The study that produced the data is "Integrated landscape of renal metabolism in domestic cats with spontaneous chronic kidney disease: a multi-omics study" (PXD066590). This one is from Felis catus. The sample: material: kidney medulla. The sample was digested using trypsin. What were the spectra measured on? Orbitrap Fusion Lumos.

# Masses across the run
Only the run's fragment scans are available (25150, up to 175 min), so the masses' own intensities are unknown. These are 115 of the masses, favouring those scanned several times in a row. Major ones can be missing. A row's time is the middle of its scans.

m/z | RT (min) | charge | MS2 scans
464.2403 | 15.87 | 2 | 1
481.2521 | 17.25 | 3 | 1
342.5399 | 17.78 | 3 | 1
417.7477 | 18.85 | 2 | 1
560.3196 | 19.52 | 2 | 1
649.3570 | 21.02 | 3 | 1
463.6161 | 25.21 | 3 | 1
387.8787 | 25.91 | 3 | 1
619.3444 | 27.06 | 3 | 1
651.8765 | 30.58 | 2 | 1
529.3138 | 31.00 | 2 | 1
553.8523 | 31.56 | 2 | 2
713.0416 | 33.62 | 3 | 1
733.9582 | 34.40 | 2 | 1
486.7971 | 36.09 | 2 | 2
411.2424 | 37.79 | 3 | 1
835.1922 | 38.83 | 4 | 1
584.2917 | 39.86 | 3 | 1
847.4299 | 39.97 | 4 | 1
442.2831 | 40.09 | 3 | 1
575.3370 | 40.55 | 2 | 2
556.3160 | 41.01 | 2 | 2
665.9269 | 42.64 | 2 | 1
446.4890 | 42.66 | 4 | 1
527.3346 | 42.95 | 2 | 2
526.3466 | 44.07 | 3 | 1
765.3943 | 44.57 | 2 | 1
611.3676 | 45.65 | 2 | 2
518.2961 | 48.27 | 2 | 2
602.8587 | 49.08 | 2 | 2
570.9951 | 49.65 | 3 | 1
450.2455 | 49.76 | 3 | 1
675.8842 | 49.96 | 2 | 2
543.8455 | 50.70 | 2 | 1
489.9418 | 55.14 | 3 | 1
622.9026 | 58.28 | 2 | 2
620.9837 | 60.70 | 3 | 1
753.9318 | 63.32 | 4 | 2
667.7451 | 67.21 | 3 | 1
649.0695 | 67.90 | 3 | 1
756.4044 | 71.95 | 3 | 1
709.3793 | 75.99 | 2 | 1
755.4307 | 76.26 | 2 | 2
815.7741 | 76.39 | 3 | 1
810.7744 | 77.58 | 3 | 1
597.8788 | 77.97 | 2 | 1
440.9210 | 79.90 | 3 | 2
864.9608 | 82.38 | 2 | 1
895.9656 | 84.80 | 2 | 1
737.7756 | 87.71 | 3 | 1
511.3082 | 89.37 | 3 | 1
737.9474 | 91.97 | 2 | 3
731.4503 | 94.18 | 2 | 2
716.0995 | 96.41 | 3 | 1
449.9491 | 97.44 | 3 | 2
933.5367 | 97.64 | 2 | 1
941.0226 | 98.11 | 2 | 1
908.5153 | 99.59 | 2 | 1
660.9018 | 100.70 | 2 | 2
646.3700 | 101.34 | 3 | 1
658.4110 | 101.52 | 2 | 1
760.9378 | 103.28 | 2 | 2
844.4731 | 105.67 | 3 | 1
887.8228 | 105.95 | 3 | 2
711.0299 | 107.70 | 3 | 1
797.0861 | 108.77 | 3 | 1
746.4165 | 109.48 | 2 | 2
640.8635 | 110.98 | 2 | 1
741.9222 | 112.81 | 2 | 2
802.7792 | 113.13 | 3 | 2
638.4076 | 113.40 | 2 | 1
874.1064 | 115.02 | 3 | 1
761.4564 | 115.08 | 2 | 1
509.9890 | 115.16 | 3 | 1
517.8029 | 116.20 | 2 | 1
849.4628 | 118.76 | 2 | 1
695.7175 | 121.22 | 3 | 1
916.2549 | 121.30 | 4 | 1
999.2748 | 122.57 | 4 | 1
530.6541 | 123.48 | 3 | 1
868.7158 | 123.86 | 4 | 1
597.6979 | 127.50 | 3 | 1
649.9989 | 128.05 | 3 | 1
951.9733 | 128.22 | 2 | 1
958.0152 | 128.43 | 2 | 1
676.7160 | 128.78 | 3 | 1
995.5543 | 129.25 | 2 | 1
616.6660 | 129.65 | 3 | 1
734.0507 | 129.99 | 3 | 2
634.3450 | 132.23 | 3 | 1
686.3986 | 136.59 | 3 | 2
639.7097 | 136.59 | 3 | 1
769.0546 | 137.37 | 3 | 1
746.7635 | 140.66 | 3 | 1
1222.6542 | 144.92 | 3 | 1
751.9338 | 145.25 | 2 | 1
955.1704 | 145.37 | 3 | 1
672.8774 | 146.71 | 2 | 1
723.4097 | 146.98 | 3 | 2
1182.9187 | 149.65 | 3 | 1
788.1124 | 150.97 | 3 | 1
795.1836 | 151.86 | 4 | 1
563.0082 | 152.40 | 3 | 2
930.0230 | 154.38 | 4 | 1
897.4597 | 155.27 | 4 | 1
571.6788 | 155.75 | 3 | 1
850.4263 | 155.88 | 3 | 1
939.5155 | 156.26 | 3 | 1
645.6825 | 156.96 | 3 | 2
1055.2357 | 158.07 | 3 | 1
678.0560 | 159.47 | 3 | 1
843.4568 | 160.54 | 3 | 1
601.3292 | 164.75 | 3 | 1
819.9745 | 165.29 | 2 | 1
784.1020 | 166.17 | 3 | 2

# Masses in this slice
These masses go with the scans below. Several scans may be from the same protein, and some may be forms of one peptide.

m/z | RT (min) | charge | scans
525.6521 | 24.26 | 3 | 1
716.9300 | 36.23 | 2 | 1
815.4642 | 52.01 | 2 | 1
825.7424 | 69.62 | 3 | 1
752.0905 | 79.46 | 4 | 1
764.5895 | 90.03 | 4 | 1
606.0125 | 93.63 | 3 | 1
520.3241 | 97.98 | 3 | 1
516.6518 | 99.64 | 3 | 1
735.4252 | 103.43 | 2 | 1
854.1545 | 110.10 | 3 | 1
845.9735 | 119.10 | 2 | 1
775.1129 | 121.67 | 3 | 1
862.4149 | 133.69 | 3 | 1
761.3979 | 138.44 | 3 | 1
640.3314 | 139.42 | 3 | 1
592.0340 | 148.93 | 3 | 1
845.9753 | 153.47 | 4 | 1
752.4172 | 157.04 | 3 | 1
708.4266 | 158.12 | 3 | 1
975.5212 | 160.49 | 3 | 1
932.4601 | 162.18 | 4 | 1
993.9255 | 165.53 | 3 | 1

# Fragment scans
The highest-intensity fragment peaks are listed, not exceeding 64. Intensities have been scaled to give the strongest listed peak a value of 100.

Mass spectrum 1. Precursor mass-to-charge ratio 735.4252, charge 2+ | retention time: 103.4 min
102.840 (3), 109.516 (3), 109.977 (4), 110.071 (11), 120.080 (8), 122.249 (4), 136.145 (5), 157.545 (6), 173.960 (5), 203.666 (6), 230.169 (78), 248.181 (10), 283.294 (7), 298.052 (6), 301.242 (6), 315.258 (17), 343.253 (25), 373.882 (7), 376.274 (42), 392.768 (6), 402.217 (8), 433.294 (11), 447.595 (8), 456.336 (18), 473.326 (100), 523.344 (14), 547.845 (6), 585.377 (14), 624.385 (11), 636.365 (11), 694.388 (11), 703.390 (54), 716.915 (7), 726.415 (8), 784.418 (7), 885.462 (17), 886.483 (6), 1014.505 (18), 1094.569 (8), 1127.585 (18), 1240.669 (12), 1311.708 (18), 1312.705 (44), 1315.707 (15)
Hits:
#1 [TMT6plex]-LLETC[Carbamidomethyl]TFK[TMT6plex], probability 99%
Ion assignments: 120.080 -> immonium F | 230.169 -> intact tag | 315.258 -> a1 | 343.253 -> b1 | 376.274 -> y1 | 456.336 -> b2 | 523.344 -> y2 | 585.377 -> b3 | 624.385 -> y3 | 726.415 -> parent-H2O++ | 784.418 -> y4 | 885.462 -> y5 | 1014.505 -> y6 | 1094.569 -> b7 | 1127.585 -> y7

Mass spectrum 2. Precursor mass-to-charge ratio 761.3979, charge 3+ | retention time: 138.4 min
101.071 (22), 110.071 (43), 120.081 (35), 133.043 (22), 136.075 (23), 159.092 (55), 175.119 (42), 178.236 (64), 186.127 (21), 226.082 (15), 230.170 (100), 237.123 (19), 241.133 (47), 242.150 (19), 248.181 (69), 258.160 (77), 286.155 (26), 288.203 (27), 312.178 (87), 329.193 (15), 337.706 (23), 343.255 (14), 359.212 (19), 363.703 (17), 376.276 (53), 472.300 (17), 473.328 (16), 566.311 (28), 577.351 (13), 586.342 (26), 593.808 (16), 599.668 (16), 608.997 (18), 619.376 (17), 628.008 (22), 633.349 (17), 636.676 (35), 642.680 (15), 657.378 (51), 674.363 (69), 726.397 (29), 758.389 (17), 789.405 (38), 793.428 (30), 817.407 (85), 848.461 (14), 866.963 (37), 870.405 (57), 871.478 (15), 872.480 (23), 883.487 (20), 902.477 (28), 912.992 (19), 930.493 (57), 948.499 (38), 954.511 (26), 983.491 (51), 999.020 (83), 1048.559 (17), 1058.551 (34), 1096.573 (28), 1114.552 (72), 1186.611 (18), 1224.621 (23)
Hits:
#1 [TMT6plex]-ELNAC[Carbamidomethyl]LQQLLSLQDDHR, probability 99%
Ion assignments: 101.071 -> immonium Q | 110.071 -> immonium H | 133.043 -> immonium C(cam) | 175.119 -> y1 | 230.170 -> intact tag | 312.178 -> y2 | 359.212 -> b1 | 472.300 -> b2 | 586.342 -> b3 | 657.378 -> b4 | 817.407 -> b5 | 870.405 -> y7 | 930.493 -> b6 | 983.491 -> y8 | 1058.551 -> b7 | 1096.573 -> y9 | 1186.611 -> b8 | 1224.621 -> y10

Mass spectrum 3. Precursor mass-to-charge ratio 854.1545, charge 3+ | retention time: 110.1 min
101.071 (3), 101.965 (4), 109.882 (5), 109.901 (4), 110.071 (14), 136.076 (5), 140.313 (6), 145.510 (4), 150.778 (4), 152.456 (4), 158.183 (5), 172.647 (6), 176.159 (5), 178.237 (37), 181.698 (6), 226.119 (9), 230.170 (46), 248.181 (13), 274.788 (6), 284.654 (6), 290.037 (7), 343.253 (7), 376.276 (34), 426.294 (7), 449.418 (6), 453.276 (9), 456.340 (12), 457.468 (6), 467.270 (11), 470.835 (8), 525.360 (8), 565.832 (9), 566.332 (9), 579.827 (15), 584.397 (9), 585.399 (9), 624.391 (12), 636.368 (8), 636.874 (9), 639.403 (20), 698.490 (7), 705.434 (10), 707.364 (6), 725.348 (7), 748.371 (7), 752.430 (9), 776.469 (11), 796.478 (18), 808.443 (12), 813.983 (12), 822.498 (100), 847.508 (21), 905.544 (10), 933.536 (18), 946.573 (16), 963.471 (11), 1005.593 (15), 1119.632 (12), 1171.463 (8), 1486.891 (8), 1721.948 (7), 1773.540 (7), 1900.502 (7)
Hits:
#1 [TMT6plex]-LIQPDHPQISQQVAASLEK[TMT6plex], probability 99%
Ion assignments: 101.071 -> immonium Q | 110.071 -> immonium H | 230.170 -> intact tag | 343.253 -> b1 | 376.276 -> y1 | 456.340 -> b2 | 467.270 -> b6++ | 579.827 -> b8++ | 584.397 -> b3 | 636.368 -> b9++ | 636.874 -> b9++ 13C | 705.434 -> y4 | 776.469 -> y5 | 796.478 -> b5 | 847.508 -> y6 | 905.544 -> a6 | 933.536 -> b6 | 946.573 -> y7

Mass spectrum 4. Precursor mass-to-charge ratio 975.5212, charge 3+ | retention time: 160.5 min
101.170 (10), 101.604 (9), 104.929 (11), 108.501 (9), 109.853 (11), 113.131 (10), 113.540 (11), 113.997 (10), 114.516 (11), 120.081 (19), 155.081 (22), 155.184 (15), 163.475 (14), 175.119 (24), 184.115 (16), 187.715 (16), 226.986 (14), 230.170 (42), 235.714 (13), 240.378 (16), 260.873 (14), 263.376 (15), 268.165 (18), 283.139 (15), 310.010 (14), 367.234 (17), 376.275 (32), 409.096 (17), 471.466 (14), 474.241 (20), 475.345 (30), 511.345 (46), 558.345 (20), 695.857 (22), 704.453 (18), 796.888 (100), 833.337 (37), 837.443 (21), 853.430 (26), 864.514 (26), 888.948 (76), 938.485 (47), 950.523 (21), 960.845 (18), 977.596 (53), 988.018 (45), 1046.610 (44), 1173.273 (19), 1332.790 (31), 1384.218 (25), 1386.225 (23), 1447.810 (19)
Hits:
#1 [TMT6plex]-EDEDDK[TMT6plex]TVSDLAVVLFETATLR, probability 99%
Ion assignments: 120.081 -> immonium F | 175.119 -> y1 | 230.170 -> intact tag | 474.241 -> b2 | 695.857 -> b8++ | 796.888 -> b10++ | 833.337 -> b5 | 837.443 -> y7 | 853.430 -> b11++ | 888.948 -> b12++ | 938.485 -> b13++ | 950.523 -> y8 | 988.018 -> b14++ | 1046.610 -> y17++ | 1332.790 -> y12 | 1447.810 -> y13

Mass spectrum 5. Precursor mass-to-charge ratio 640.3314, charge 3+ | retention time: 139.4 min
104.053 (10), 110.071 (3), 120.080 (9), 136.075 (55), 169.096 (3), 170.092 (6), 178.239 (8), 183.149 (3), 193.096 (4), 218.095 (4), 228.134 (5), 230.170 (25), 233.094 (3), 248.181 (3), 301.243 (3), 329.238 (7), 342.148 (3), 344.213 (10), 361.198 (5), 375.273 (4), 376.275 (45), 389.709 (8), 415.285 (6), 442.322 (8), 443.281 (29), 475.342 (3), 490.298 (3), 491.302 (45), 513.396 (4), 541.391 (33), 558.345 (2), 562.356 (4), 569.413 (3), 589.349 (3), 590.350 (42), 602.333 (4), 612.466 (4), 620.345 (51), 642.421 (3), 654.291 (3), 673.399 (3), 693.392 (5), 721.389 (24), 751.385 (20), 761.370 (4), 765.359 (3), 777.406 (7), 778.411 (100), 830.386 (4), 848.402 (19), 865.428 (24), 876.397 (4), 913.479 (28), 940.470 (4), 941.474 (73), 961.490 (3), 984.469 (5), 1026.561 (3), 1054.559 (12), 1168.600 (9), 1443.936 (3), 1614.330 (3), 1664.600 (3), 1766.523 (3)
Hits:
#1 [TMT6plex]-NVFMGYLNMEDK[TMT6plex], probability 99%
Ion assignments: 104.053 -> immonium M | 120.080 -> immonium F | 136.075 -> immonium Y | 228.134 -> internal-LN | 230.170 -> intact tag | 344.213 -> b1 | 376.275 -> y1 | 415.285 -> a2 | 443.281 -> b2 | 491.302 -> y2 | 562.356 -> a3 | 590.350 -> b3 | 602.333 -> y3-H2O | 620.345 -> y3 | 693.392 -> a4 | 721.389 -> b4 | 751.385 -> y4 | 778.411 -> b5 | 848.402 -> y5-NH3 | 865.428 -> y5 | 913.479 -> a6 | 941.474 -> b6 | 961.490 -> y6-NH3 | 1026.561 -> a7 | 1054.559 -> b7 | 1168.600 -> b8

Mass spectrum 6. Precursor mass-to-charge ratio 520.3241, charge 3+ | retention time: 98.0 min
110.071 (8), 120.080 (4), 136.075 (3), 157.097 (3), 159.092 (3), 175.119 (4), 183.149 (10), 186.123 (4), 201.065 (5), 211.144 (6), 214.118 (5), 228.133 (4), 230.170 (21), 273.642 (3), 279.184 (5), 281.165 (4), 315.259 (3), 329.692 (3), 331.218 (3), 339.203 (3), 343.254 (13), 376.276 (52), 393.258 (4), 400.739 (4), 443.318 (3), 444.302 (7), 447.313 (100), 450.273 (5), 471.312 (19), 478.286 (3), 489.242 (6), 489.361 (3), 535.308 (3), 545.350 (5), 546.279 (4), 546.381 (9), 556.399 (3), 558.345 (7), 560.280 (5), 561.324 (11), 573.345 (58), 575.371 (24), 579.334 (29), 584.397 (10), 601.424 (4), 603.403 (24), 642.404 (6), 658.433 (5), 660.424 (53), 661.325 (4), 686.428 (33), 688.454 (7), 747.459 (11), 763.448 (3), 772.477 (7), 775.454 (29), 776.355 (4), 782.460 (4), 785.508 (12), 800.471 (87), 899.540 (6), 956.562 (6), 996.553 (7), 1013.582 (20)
Hits:
#1 [TMT6plex]-ITEINVGGVAK[TMT6plex], probability 99%
Ion assignments: 157.097 -> internal-VG | 186.123 -> internal-NV-CO | 214.118 -> internal-NV | 228.133 -> internal-IN | 230.170 -> intact tag | 315.259 -> a1 | 343.254 -> b1 | 376.276 -> y1 | 444.302 -> b2 | 447.313 -> y2 | 545.350 -> a3 | 546.381 -> y3 | 573.345 -> b3 | 603.403 -> y4 | 658.433 -> a4 | 660.424 -> y5 | 686.428 -> b4 | 772.477 -> a5 | 782.460 -> b5-H2O | 800.471 -> b5 | 899.540 -> b6 | 956.562 -> b7 | 996.553 -> b8-NH3 | 1013.582 -> b8

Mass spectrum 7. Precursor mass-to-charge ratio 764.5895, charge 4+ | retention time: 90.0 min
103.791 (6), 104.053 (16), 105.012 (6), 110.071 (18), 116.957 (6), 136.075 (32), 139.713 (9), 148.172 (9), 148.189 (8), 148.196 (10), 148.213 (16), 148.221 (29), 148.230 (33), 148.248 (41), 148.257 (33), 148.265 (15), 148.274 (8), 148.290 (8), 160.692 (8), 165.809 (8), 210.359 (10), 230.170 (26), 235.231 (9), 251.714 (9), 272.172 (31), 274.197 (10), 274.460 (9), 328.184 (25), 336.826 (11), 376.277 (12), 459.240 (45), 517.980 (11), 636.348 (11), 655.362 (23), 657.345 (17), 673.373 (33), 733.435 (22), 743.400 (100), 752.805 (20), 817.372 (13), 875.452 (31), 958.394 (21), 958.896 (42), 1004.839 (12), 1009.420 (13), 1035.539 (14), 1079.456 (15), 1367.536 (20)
Hits:
#1 [TMT6plex]-GGDLTAMYTPNAEHC[Carbamidomethyl]QMMC[Carbamidomethyl]TFHPR with an M+1 precursor, probability 90%
Ion assignments: 104.053 -> immonium M | 110.071 -> immonium H | 136.075 -> immonium Y | 230.170 -> intact tag | 272.172 -> y2 | 459.240 -> b3 | 655.362 -> b5-H2O | 657.345 -> y5 | 673.373 -> b5 | 752.805 -> y11++ | 817.372 -> y6 | 875.452 -> b7 | 958.394 -> y15++ | 958.896 -> y15++ 13C | 1079.456 -> y8 | 1367.536 -> y10

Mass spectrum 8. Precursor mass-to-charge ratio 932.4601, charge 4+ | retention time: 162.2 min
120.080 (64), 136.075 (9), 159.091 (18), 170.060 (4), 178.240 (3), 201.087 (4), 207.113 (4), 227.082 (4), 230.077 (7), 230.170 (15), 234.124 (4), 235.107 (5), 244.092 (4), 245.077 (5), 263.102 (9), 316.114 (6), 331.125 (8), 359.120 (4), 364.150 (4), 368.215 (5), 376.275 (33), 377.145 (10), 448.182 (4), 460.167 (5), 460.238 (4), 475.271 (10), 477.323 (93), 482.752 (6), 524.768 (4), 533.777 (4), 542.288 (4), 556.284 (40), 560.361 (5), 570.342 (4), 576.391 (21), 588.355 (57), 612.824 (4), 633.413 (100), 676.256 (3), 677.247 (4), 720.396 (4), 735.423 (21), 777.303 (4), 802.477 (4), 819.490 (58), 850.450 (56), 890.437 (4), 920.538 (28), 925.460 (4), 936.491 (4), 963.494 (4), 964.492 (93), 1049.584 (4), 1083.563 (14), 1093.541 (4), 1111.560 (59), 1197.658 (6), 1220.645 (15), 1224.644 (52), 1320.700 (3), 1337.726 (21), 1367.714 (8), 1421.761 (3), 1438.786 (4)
Hits:
#1 [TMT6plex]-SGTIFDNFLITNDEAYAEEFGNETWGVTK[TMT6plex], probability 99%
Ion assignments: 120.080 -> immonium F | 136.075 -> immonium Y | 159.091 -> immonium W | 201.087 -> internal-EA | 207.113 -> internal-AY-CO | 230.077 -> internal-DN | 230.170 -> intact tag | 235.107 -> internal-AY | 244.092 -> internal-NE | 245.077 -> internal-DE | 263.102 -> internal-FD | 316.114 -> internal-DEA | 331.125 -> internal-TND | 359.120 -> internal-NDE | 364.150 -> internal-EAY | 376.275 -> y1 | 377.145 -> internal-FDN | 448.182 -> internal-EFGN | 460.167 -> internal-TNDE | 475.271 -> b3 | 477.323 -> y2 | 560.361 -> a4 | 570.342 -> b4-H2O | 576.391 -> y3 | 588.355 -> b4 | 633.413 -> y4 | 735.423 -> b5 | 819.490 -> y5 | 850.450 -> b6 | 920.538 -> y6 | 964.492 -> b7 | 1049.584 -> y7 | 1083.563 -> a8 | 1093.541 -> b8-H2O | 1111.560 -> b8 | 1220.645 -> y9 | 1224.644 -> b9 | 1320.700 -> b10-NH3 | 1337.726 -> b10 | 1367.714 -> y10 | 1421.761 -> b11-NH3 | 1438.786 -> b11

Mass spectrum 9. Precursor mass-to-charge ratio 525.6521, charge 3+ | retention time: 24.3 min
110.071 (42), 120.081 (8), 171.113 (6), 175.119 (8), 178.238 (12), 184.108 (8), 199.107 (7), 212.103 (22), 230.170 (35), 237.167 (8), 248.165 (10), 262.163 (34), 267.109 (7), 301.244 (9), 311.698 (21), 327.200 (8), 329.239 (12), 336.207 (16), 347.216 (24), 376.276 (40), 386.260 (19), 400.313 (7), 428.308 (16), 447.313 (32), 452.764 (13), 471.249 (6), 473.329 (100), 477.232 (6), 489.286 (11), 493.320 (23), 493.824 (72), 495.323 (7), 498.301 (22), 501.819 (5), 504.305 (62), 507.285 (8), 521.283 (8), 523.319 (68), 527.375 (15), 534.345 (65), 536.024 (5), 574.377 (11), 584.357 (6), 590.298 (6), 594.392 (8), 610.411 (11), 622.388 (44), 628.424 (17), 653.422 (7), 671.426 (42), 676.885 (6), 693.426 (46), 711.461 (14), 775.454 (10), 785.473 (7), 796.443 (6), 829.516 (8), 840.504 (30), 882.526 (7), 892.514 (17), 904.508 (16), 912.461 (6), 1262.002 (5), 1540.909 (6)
Hits:
#1 [TMT6plex]-GVHVAPNPTPK[TMT6plex], probability 98%
Ion assignments: 110.071 -> immonium H | 171.113 -> internal-VA | 184.108 -> internal-PN-CO | 199.107 -> internal-PT | 212.103 -> internal-PN | 230.170 -> intact tag | 237.167 -> y2++ | 262.163 -> b3++ | 311.698 -> b4++ | 347.216 -> b5++ | 376.276 -> y1 | 386.260 -> b2 | 452.764 -> b7++ | 473.329 -> y2 | 495.323 -> a3 | 523.319 -> b3 | 574.377 -> y3 | 594.392 -> a4 | 622.388 -> b4 | 653.422 -> y4-H2O | 671.426 -> y4 | 693.426 -> b5 | 785.473 -> y5 | 882.526 -> y6

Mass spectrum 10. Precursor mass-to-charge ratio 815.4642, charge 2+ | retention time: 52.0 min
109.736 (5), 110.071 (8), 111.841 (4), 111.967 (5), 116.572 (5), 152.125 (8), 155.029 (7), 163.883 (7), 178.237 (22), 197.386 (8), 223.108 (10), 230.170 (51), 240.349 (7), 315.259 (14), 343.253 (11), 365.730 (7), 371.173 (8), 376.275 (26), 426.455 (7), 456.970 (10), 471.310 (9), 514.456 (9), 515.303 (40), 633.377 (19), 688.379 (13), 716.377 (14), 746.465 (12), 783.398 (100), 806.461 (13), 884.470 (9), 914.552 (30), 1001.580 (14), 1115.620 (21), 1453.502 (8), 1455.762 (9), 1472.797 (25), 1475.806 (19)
Hits:
#1 [TMT6plex]-LGDNSPALQEK[TMT6plex], probability 99%
Ion assignments: 230.170 -> intact tag | 315.259 -> a1 | 343.253 -> b1 | 376.275 -> y1 | 515.303 -> b3 | 633.377 -> y3 | 688.379 -> a5 | 716.377 -> b5 | 746.465 -> y4 | 806.461 -> parent-H2O++ | 884.470 -> b7 | 914.552 -> y6 | 1001.580 -> y7 | 1115.620 -> y8

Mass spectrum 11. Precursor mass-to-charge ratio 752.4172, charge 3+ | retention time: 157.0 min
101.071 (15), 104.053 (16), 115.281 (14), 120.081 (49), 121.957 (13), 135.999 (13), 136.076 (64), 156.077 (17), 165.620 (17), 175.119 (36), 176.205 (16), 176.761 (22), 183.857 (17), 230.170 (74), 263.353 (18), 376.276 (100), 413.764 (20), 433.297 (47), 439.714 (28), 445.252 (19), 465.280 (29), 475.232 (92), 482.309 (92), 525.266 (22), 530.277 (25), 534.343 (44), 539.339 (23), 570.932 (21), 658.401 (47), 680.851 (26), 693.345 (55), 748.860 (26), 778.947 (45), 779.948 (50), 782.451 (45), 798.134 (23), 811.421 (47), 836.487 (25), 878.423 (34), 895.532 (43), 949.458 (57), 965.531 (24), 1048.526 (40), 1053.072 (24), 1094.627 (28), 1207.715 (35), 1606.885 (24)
Hits:
#1 [TMT6plex]-ANDYANAVLQALSNVPPLR, probability 99%
Ion assignments: 101.071 -> immonium Q | 136.076 -> immonium Y | 175.119 -> y1 | 230.170 -> intact tag | 465.280 -> y4-NH3 | 482.309 -> y4 | 530.277 -> b3 | 693.345 -> b4 | 782.451 -> y7 | 878.423 -> b6 | 895.532 -> y8 | 949.458 -> b7 | 1048.526 -> b8 | 1094.627 -> y10 | 1207.715 -> y11

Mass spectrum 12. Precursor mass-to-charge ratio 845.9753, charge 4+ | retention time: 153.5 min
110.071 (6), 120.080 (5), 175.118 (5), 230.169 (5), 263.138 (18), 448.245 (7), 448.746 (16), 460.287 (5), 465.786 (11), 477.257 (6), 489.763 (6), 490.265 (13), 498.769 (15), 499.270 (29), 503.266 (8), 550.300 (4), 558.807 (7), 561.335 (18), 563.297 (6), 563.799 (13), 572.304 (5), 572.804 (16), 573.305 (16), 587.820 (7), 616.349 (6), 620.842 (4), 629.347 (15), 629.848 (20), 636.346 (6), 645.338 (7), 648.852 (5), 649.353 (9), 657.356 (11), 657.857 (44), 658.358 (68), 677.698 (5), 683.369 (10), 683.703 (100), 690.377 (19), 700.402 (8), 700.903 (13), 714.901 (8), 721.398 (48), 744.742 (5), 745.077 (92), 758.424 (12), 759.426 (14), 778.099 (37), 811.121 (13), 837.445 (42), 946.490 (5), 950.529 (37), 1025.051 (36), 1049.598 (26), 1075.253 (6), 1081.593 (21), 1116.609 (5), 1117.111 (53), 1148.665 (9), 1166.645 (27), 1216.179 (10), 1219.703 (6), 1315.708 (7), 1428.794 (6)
Compared with scan 4, this peptide measures about 456.33 Da heavier. Shared peaks include that scan's y1, y7 and y8. Shifted by that mass, divided by the ion's charge: scan 4's b10++ to 1025.051 (b12++ here), b11++ to 1081.593 (b13++ here), b12++ to 1117.111 (b14++ here), b13++ to 1166.645 (b15++ here), b14++ to 1216.179 (b16++ here).
Hits:
#1 [TMT6plex]-VK[TMT6plex]EDEDDK[TMT6plex]TVSDLAVVLFETATLR, probability 99%
Ion assignments: 120.080 -> immonium F | 175.118 -> y1 | 230.169 -> intact tag | 460.287 -> y4 | 465.786 -> b4++ | 561.335 -> y5 | 587.820 -> b6++ | 616.349 -> b10+++ | 645.338 -> b7++ | 683.703 -> b12+++ | 690.377 -> y6 | 721.398 -> b13+++ | 745.077 -> b14+++ | 778.099 -> b15+++ | 811.121 -> b16+++ | 837.445 -> y7 | 950.529 -> y8 | 1025.051 -> b12++ | 1049.598 -> y9 | 1081.593 -> b13++ | 1117.111 -> b14++ | 1148.665 -> y10 | 1166.645 -> b15++ | 1216.179 -> b16++ | 1219.703 -> y11

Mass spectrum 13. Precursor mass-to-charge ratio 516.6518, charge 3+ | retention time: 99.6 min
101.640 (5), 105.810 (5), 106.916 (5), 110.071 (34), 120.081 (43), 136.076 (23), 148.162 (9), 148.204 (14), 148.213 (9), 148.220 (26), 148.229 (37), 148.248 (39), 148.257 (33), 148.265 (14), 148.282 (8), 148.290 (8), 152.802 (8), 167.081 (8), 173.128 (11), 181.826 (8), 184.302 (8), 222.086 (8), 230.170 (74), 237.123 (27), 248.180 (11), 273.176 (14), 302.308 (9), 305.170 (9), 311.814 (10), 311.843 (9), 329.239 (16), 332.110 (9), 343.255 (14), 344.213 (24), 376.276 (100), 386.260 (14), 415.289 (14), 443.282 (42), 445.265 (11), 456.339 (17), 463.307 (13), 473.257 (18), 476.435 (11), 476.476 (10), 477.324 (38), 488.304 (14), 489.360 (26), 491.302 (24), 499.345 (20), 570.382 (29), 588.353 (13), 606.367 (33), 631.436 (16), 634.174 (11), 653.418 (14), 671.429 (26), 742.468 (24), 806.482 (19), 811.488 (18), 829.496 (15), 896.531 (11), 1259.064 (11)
Hits:
#1 [TMT6plex]-LLNTASLETK[TMT6plex], probability 99%
Ion assignments: 230.170 -> intact tag | 343.255 -> b1 | 376.276 -> y1 | 456.339 -> b2 | 477.324 -> y2 | 570.382 -> b3 | 588.353 -> y3-H2O | 606.367 -> y3 | 653.418 -> b4-H2O | 671.429 -> b4 | 742.468 -> b5 | 806.482 -> y5 | 811.488 -> b6-H2O | 829.496 -> b6

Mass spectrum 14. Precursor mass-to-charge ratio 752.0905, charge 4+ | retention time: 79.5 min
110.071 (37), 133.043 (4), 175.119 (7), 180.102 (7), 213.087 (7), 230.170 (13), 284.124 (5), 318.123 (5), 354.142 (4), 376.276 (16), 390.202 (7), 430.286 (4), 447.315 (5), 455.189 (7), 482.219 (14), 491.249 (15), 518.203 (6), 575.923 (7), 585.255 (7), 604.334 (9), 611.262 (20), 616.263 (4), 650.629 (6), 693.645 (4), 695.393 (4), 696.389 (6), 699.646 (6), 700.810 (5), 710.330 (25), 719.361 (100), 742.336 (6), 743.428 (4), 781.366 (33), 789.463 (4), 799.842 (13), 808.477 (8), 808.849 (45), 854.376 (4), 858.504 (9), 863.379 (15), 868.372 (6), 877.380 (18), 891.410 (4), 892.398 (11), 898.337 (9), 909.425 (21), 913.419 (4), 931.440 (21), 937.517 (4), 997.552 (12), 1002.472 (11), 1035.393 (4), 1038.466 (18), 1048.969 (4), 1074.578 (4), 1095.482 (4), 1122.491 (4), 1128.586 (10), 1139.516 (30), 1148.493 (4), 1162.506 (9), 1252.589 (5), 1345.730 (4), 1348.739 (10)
Hits:
#1 [TMT6plex]-C[Carbamidomethyl]TLDPDAC[Carbamidomethyl]HTTDHLTEQAVEFC[Carbamidomethyl]R, probability 99%
Ion assignments: 110.071 -> immonium H | 133.043 -> immonium C(cam) | 175.119 -> y1 | 213.087 -> internal-DP | 230.170 -> intact tag | 284.124 -> internal-PDA | 318.123 -> y2-NH3 | 354.142 -> internal-TDH | 390.202 -> b1 | 455.189 -> internal-HTTD | 482.219 -> y3 | 491.249 -> b2 | 585.255 -> b13+++ | 604.334 -> b3 | 611.262 -> y4 | 699.646 -> b16+++ | 700.810 -> b10++ | 710.330 -> y5 | 719.361 -> b4 | 742.336 -> b17+++ | 781.366 -> y6 | 799.842 -> b12-H2O++ | 808.849 -> b12++ | 868.372 -> b13-H2O++ | 877.380 -> b13++ | 891.410 -> y7-H2O | 892.398 -> y7-NH3 | 909.425 -> y7 | 931.440 -> b6 | 1002.472 -> b7 | 1038.466 -> y8 | 1048.969 -> b16++ | 1095.482 -> y18++ | 1122.491 -> y9-NH3 | 1139.516 -> y9 | 1162.506 -> b8 | 1252.589 -> y10

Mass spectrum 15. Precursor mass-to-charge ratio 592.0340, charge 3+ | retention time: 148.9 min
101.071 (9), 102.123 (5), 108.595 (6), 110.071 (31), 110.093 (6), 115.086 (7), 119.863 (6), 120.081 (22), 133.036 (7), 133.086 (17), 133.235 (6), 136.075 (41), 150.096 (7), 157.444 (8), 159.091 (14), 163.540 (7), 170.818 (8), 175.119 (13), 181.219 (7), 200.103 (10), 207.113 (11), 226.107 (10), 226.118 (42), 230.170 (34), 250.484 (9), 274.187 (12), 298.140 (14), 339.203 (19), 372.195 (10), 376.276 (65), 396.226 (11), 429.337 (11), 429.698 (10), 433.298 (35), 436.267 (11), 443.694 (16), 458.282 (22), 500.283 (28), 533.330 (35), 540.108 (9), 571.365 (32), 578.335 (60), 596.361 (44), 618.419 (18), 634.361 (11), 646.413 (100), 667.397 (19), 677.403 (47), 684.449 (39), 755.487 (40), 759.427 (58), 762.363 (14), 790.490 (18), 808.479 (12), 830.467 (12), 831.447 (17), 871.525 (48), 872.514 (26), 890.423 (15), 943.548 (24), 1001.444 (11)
Hits:
#1 [TMT6plex]-FVGIPQLLVSDK[TMT6plex], probability 99%
Ion assignments: 101.071 -> immonium Q | 120.081 -> immonium F | 230.170 -> intact tag | 339.203 -> y4++ | 376.276 -> y1 | 396.226 -> internal-GIPQ | 533.330 -> b3 | 578.335 -> y3 | 618.419 -> a4 | 646.413 -> b4 | 677.403 -> y4 | 790.490 -> y5 | 871.525 -> b6

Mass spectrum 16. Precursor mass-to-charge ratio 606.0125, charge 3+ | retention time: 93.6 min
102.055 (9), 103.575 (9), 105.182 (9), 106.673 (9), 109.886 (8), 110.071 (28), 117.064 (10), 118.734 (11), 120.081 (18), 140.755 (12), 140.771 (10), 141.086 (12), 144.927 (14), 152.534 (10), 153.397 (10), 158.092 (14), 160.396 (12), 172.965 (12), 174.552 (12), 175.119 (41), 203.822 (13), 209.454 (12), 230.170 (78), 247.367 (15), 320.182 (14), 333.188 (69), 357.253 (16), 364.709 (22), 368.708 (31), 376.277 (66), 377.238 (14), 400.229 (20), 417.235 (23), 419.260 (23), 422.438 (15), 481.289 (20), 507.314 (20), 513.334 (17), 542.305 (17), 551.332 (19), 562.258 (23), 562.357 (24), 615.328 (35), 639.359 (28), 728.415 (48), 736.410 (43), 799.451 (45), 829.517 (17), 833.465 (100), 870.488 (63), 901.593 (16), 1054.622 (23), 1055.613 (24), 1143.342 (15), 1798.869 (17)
Hits:
#1 [TMT6plex]-AQDALAALPPPAAPAGR, probability 99%
Ion assignments: 158.092 -> y1-NH3 | 175.119 -> y1 | 230.170 -> intact tag | 320.182 -> y7++ | 368.708 -> y8++ | 400.229 -> y4 | 417.235 -> y9++ | 542.305 -> y6 | 615.328 -> b4 | 639.359 -> y7 | 728.415 -> b5 | 736.410 -> y8 | 799.451 -> b6 | 833.465 -> y9 | 870.488 -> b7

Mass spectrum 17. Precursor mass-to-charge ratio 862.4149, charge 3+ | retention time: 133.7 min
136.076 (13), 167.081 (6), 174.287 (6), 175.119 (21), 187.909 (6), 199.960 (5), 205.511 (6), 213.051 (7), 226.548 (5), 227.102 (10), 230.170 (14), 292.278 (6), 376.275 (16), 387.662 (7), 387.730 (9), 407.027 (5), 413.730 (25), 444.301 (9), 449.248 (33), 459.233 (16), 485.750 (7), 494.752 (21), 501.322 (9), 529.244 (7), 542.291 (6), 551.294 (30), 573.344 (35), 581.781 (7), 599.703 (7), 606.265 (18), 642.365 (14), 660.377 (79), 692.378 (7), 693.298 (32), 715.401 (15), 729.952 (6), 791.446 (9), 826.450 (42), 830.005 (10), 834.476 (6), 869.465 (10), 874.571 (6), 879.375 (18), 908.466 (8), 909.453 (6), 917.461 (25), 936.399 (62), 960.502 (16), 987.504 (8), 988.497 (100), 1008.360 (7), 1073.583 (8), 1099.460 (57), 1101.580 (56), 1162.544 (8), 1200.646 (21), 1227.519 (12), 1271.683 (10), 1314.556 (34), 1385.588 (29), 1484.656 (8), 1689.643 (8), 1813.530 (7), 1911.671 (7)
Hits:
#1 [TMT6plex]-LTESPC[Carbamidomethyl]ALVASQYGWSGNMER, probability 99%
Ion assignments: 136.076 -> immonium Y | 175.119 -> y1 | 230.170 -> intact tag | 444.301 -> b2 | 573.344 -> b3 | 606.265 -> y5 | 642.365 -> b4-H2O | 660.377 -> b4 | 693.298 -> y6 | 879.375 -> y7 | 917.461 -> b6 | 936.399 -> y8 | 960.502 -> a7 | 988.497 -> b7 | 1073.583 -> a8 | 1099.460 -> y9 | 1101.580 -> b8 | 1200.646 -> b9 | 1227.519 -> y10 | 1271.683 -> b10 | 1314.556 -> y11 | 1385.588 -> y12 | 1484.656 -> y13

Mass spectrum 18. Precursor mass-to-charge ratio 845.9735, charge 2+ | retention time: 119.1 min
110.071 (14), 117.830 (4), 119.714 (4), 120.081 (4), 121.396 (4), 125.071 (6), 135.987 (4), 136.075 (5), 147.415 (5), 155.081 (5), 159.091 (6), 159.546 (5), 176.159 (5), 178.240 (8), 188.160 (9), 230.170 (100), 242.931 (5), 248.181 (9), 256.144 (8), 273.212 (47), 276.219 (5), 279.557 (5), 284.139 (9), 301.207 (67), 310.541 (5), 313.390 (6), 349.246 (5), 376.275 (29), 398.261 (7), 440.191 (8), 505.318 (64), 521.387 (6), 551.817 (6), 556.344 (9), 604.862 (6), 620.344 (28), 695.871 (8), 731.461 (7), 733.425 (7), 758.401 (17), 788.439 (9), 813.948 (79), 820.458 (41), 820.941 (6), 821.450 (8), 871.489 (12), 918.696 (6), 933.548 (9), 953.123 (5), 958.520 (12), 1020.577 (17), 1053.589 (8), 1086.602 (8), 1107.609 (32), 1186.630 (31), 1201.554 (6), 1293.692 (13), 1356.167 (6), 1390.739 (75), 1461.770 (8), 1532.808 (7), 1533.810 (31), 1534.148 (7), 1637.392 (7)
Hits:
#1 [TMT6plex]-APWSSLSIDEK[TMT6plex], probability 99%
Ion assignments: 159.091 -> immonium W | 230.170 -> intact tag | 256.144 -> internal-PW-CO | 273.212 -> a1 | 284.139 -> internal-PW | 301.207 -> b1 | 376.275 -> y1 | 398.261 -> b2 | 505.318 -> y2 | 556.344 -> a3 | 620.344 -> y3 | 695.871 -> y10++ | 733.425 -> y4 | 758.401 -> b5 | 820.458 -> y5 | 871.489 -> b6 | 933.548 -> y6 | 958.520 -> b7 | 1020.577 -> y7 | 1053.589 -> b8-H2O | 1107.609 -> y8 | 1186.630 -> b9 | 1293.692 -> y9 | 1390.739 -> y10

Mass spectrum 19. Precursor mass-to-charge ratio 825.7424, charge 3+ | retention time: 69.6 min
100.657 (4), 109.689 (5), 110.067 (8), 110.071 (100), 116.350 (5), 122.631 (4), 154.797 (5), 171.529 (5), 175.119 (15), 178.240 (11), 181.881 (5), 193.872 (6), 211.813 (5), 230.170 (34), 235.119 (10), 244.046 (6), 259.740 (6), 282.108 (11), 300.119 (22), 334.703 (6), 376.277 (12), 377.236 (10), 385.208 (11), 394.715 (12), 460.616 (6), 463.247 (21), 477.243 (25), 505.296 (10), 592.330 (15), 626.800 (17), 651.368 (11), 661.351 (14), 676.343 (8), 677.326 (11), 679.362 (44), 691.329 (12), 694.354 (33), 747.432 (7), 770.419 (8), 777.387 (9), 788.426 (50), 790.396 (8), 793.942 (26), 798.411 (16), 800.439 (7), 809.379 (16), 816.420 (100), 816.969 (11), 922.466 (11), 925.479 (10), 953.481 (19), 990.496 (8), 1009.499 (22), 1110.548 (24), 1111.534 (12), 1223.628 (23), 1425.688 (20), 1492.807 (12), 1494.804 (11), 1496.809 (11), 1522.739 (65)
Hits:
#1 [TMT6plex]-FQSSHHPSDITSLDQYVER, probability 99%
Ion assignments: 110.071 -> immonium H | 175.119 -> y1 | 230.170 -> intact tag | 235.119 -> internal-HP | 282.108 -> internal-PSD-H2O | 300.119 -> internal-PSD | 377.236 -> b1 | 477.243 -> b6++ | 505.296 -> b2 | 592.330 -> b3 | 626.800 -> b9++ | 651.368 -> a4 | 661.351 -> b4-H2O | 676.343 -> y5-H2O | 677.326 -> y5-NH3 | 679.362 -> b4 | 694.354 -> y5 | 777.387 -> b12++ | 788.426 -> a5 | 798.411 -> b5-H2O | 809.379 -> y6 | 816.420 -> b5 | 922.466 -> y7 | 925.479 -> a6 | 953.481 -> b6 | 1009.499 -> y8 | 1110.548 -> y9 | 1223.628 -> y10 | 1425.688 -> y12 | 1522.739 -> y13

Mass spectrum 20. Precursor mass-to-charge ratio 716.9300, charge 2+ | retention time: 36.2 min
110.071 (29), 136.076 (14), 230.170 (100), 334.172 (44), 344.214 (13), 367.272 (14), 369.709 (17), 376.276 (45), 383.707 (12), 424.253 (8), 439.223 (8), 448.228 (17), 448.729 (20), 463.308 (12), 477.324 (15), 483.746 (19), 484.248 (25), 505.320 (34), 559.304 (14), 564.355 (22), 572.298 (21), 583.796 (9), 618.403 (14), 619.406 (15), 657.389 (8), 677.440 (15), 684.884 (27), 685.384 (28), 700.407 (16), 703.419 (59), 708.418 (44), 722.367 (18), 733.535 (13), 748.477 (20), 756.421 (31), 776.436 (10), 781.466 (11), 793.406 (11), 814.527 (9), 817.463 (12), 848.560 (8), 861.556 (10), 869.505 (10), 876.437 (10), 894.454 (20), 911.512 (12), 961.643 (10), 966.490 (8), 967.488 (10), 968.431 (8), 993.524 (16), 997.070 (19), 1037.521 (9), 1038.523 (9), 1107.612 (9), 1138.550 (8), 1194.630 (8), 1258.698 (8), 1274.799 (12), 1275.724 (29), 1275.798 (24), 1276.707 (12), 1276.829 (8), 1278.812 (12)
Hits:
#1 [TMT6plex]-NNNLAITSK[TMT6plex], probability 99%
Ion assignments: 230.170 -> intact tag | 344.214 -> b1 | 376.276 -> y1 | 463.308 -> y2 | 564.355 -> y3 | 572.298 -> b3 | 657.389 -> a4 | 677.440 -> y4 | 685.384 -> b4 | 708.418 -> parent-NH3++ | 748.477 -> y5 | 756.421 -> b5 | 861.556 -> y6 | 869.505 -> b6

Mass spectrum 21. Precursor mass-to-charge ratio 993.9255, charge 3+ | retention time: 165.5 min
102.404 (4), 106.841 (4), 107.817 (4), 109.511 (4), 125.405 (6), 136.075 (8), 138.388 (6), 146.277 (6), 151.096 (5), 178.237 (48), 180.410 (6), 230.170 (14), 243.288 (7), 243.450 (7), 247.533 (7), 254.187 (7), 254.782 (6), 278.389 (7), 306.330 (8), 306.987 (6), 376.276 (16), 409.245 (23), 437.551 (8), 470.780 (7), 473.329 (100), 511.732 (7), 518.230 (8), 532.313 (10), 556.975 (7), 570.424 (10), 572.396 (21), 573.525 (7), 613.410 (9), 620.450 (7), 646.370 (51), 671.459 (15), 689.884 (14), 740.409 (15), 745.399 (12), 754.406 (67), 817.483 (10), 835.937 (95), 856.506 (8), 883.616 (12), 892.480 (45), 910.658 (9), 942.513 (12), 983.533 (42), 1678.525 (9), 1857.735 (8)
Hits:
#1 [TMT6plex]-K[TMT6plex]DDFVLDSEYLVTLLVVVPK[TMT6plex], probability 99%
Ion assignments: 136.075 -> immonium Y | 230.170 -> intact tag | 376.276 -> y1 | 409.245 -> b3++ | 473.329 -> y2 | 532.313 -> b5++ | 572.396 -> y3 | 646.370 -> b7++ | 671.459 -> y4 | 689.884 -> b8++ | 745.399 -> b9-H2O++ | 754.406 -> b9++ | 817.483 -> b3 | 835.937 -> b10++ | 883.616 -> y6 | 892.480 -> b11++ | 983.533 -> b13-H2O++

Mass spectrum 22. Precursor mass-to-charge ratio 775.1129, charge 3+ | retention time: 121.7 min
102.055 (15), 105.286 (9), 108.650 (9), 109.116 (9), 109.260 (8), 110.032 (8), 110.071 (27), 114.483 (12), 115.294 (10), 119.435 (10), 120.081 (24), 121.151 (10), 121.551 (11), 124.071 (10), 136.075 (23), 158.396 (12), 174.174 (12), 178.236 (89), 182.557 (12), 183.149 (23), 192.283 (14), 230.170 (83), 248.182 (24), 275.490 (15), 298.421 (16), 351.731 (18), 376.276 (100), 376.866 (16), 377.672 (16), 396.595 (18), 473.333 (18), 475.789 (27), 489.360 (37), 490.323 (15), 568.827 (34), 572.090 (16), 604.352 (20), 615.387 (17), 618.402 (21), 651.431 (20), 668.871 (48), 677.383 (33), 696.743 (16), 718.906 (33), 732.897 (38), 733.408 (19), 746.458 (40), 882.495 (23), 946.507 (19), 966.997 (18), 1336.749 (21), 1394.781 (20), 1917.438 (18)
Hits:
#1 [TMT6plex]-K[TMT6plex]DTFWAEQIQEIK[TMT6plex], probability 99%
Ion assignments: 102.055 -> immonium E | 120.081 -> immonium F | 230.170 -> intact tag | 351.731 -> b2++ | 376.276 -> y1 | 475.789 -> b4++ | 489.360 -> y2 | 568.827 -> b5++ | 604.352 -> b6++ | 618.402 -> y3 | 668.871 -> b7++ | 732.897 -> b8++ | 746.458 -> y4

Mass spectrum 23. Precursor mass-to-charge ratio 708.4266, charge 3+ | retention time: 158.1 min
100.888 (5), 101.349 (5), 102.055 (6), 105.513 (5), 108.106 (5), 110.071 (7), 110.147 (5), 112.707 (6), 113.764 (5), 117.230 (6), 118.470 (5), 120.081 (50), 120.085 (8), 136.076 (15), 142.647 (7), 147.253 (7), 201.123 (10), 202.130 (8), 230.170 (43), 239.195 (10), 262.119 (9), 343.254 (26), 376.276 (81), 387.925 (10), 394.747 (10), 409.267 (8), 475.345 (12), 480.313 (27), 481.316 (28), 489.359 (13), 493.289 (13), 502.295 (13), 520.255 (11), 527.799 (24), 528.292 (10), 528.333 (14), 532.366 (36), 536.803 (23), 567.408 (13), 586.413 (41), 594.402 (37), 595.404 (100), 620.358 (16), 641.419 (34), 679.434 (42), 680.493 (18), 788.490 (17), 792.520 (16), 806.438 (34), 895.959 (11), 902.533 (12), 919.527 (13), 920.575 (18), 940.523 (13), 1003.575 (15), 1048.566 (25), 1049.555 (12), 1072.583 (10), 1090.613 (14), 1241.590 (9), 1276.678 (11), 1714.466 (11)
Hits:
#1 [TMT6plex]-ANIIFNTSLGAIFGVK[TMT6plex], probability 99%
Ion assignments: 120.081 -> immonium F | 230.170 -> intact tag | 376.276 -> y1 | 475.345 -> y2 | 528.333 -> b3 | 532.366 -> y3 | 641.419 -> b4 | 679.434 -> y4 | 788.490 -> b5 | 792.520 -> y5 | 902.533 -> b6 | 920.575 -> y7 | 1003.575 -> b7 | 1090.613 -> b8

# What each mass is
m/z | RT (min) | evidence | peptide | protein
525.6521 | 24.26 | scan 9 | [TMT6plex]-GVHVAPNPTPK[TMT6plex] | COBLL1
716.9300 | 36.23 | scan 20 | [TMT6plex]-NNNLAITSK[TMT6plex] | ATP6V1C1
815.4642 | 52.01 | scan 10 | [TMT6plex]-LGDNSPALQEK[TMT6plex] | GOT1
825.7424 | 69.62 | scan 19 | [TMT6plex]-FQSSHHPSDITSLDQYVER | HSP90B1
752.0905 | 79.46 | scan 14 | [TMT6plex]-C[Carbamidomethyl]TLDPDAC[Carbamidomethyl]HTTDHLTEQAVEFC[Carbamidomethyl]R | ACSBG1
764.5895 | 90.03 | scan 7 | [TMT6plex]-GGDLTAMYTPNAEHC[Carbamidomethyl]QMMC[Carbamidomethyl]TFHPR with an M+1 precursor | KLKB1
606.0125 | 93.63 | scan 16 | [TMT6plex]-AQDALAALPPPAAPAGR | COBLL1
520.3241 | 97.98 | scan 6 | [TMT6plex]-ITEINVGGVAK[TMT6plex] | COBLL1
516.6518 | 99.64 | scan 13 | [TMT6plex]-LLNTASLETK[TMT6plex] | SYNE2
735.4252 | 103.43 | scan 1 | [TMT6plex]-LLETC[Carbamidomethyl]TFK[TMT6plex] | SYNE2
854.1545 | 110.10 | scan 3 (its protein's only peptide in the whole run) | [TMT6plex]-LIQPDHPQISQQVAASLEK[TMT6plex] | HERC4 (rests on one peptide)
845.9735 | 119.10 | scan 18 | [TMT6plex]-APWSSLSIDEK[TMT6plex] | COX4I1
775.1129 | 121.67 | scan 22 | [TMT6plex]-K[TMT6plex]DTFWAEQIQEIK[TMT6plex] | SYNE2
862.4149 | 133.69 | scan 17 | [TMT6plex]-LTESPC[Carbamidomethyl]ALVASQYGWSGNMER | HSP90B1
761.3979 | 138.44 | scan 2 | [TMT6plex]-ELNAC[Carbamidomethyl]LQQLLSLQDDHR | SYNE2
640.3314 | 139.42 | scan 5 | [TMT6plex]-NVFMGYLNMEDK[TMT6plex] | ACSBG1
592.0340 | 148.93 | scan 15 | [TMT6plex]-FVGIPQLLVSDK[TMT6plex] | COBLL1
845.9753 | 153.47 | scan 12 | [TMT6plex]-VK[TMT6plex]EDEDDK[TMT6plex]TVSDLAVVLFETATLR | HSP90B1
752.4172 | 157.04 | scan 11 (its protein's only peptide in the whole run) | [TMT6plex]-ANDYANAVLQALSNVPPLR | USP39 (rests on one peptide)
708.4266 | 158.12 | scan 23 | [TMT6plex]-ANIIFNTSLGAIFGVK[TMT6plex] | CBLIF
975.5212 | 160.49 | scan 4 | [TMT6plex]-EDEDDK[TMT6plex]TVSDLAVVLFETATLR | HSP90B1
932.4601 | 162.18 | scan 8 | [TMT6plex]-SGTIFDNFLITNDEAYAEEFGNETWGVTK[TMT6plex] | CALR
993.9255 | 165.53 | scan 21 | [TMT6plex]-K[TMT6plex]DDFVLDSEYLVTLLVVVPK[TMT6plex] | ATP6V1C1

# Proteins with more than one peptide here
- Scans 1, 2, 13 and 22: 4 peptides of Spectrin repeat containing nuclear envelope protein 2 (SYNE2, A0ABI7ZZI7). These scans cover residues 1432-1439, 1941-1957, 4745-4757 and 5706-5715 of its 6849 residues.
- Scans 4, 12, 17 and 19: 4 peptides of Histidine kinase/HSP90-like ATPase domain-containing protein (HSP90B1, A0ABI7Y6V5). These scans cover residues 428-446, 556-576 and 617-640 of its 720 residues.
- Scans 5 and 14: 2 peptides of Long-chain-fatty-acid--CoA ligase ACSBG1 (ACSBG1, A0ABI7Z3X1). These scans cover residues 592-603 and 683-705 of its 792 residues.
- Scans 6, 9, 15 and 16: 4 peptides of Cordon-bleu ubiquitin-like domain-containing protein (COBLL1, A0ABI7ZJ39). These scans cover residues 28-44, 609-619, 956-966 and 1099-1110 of its 1197 residues.
- Scans 20 and 21: 2 peptides of V-type proton ATPase subunit C (ATP6V1C1, A0ABI7Y5Y2). These scans cover residues 29-37 and 172-191 of its 439 residues.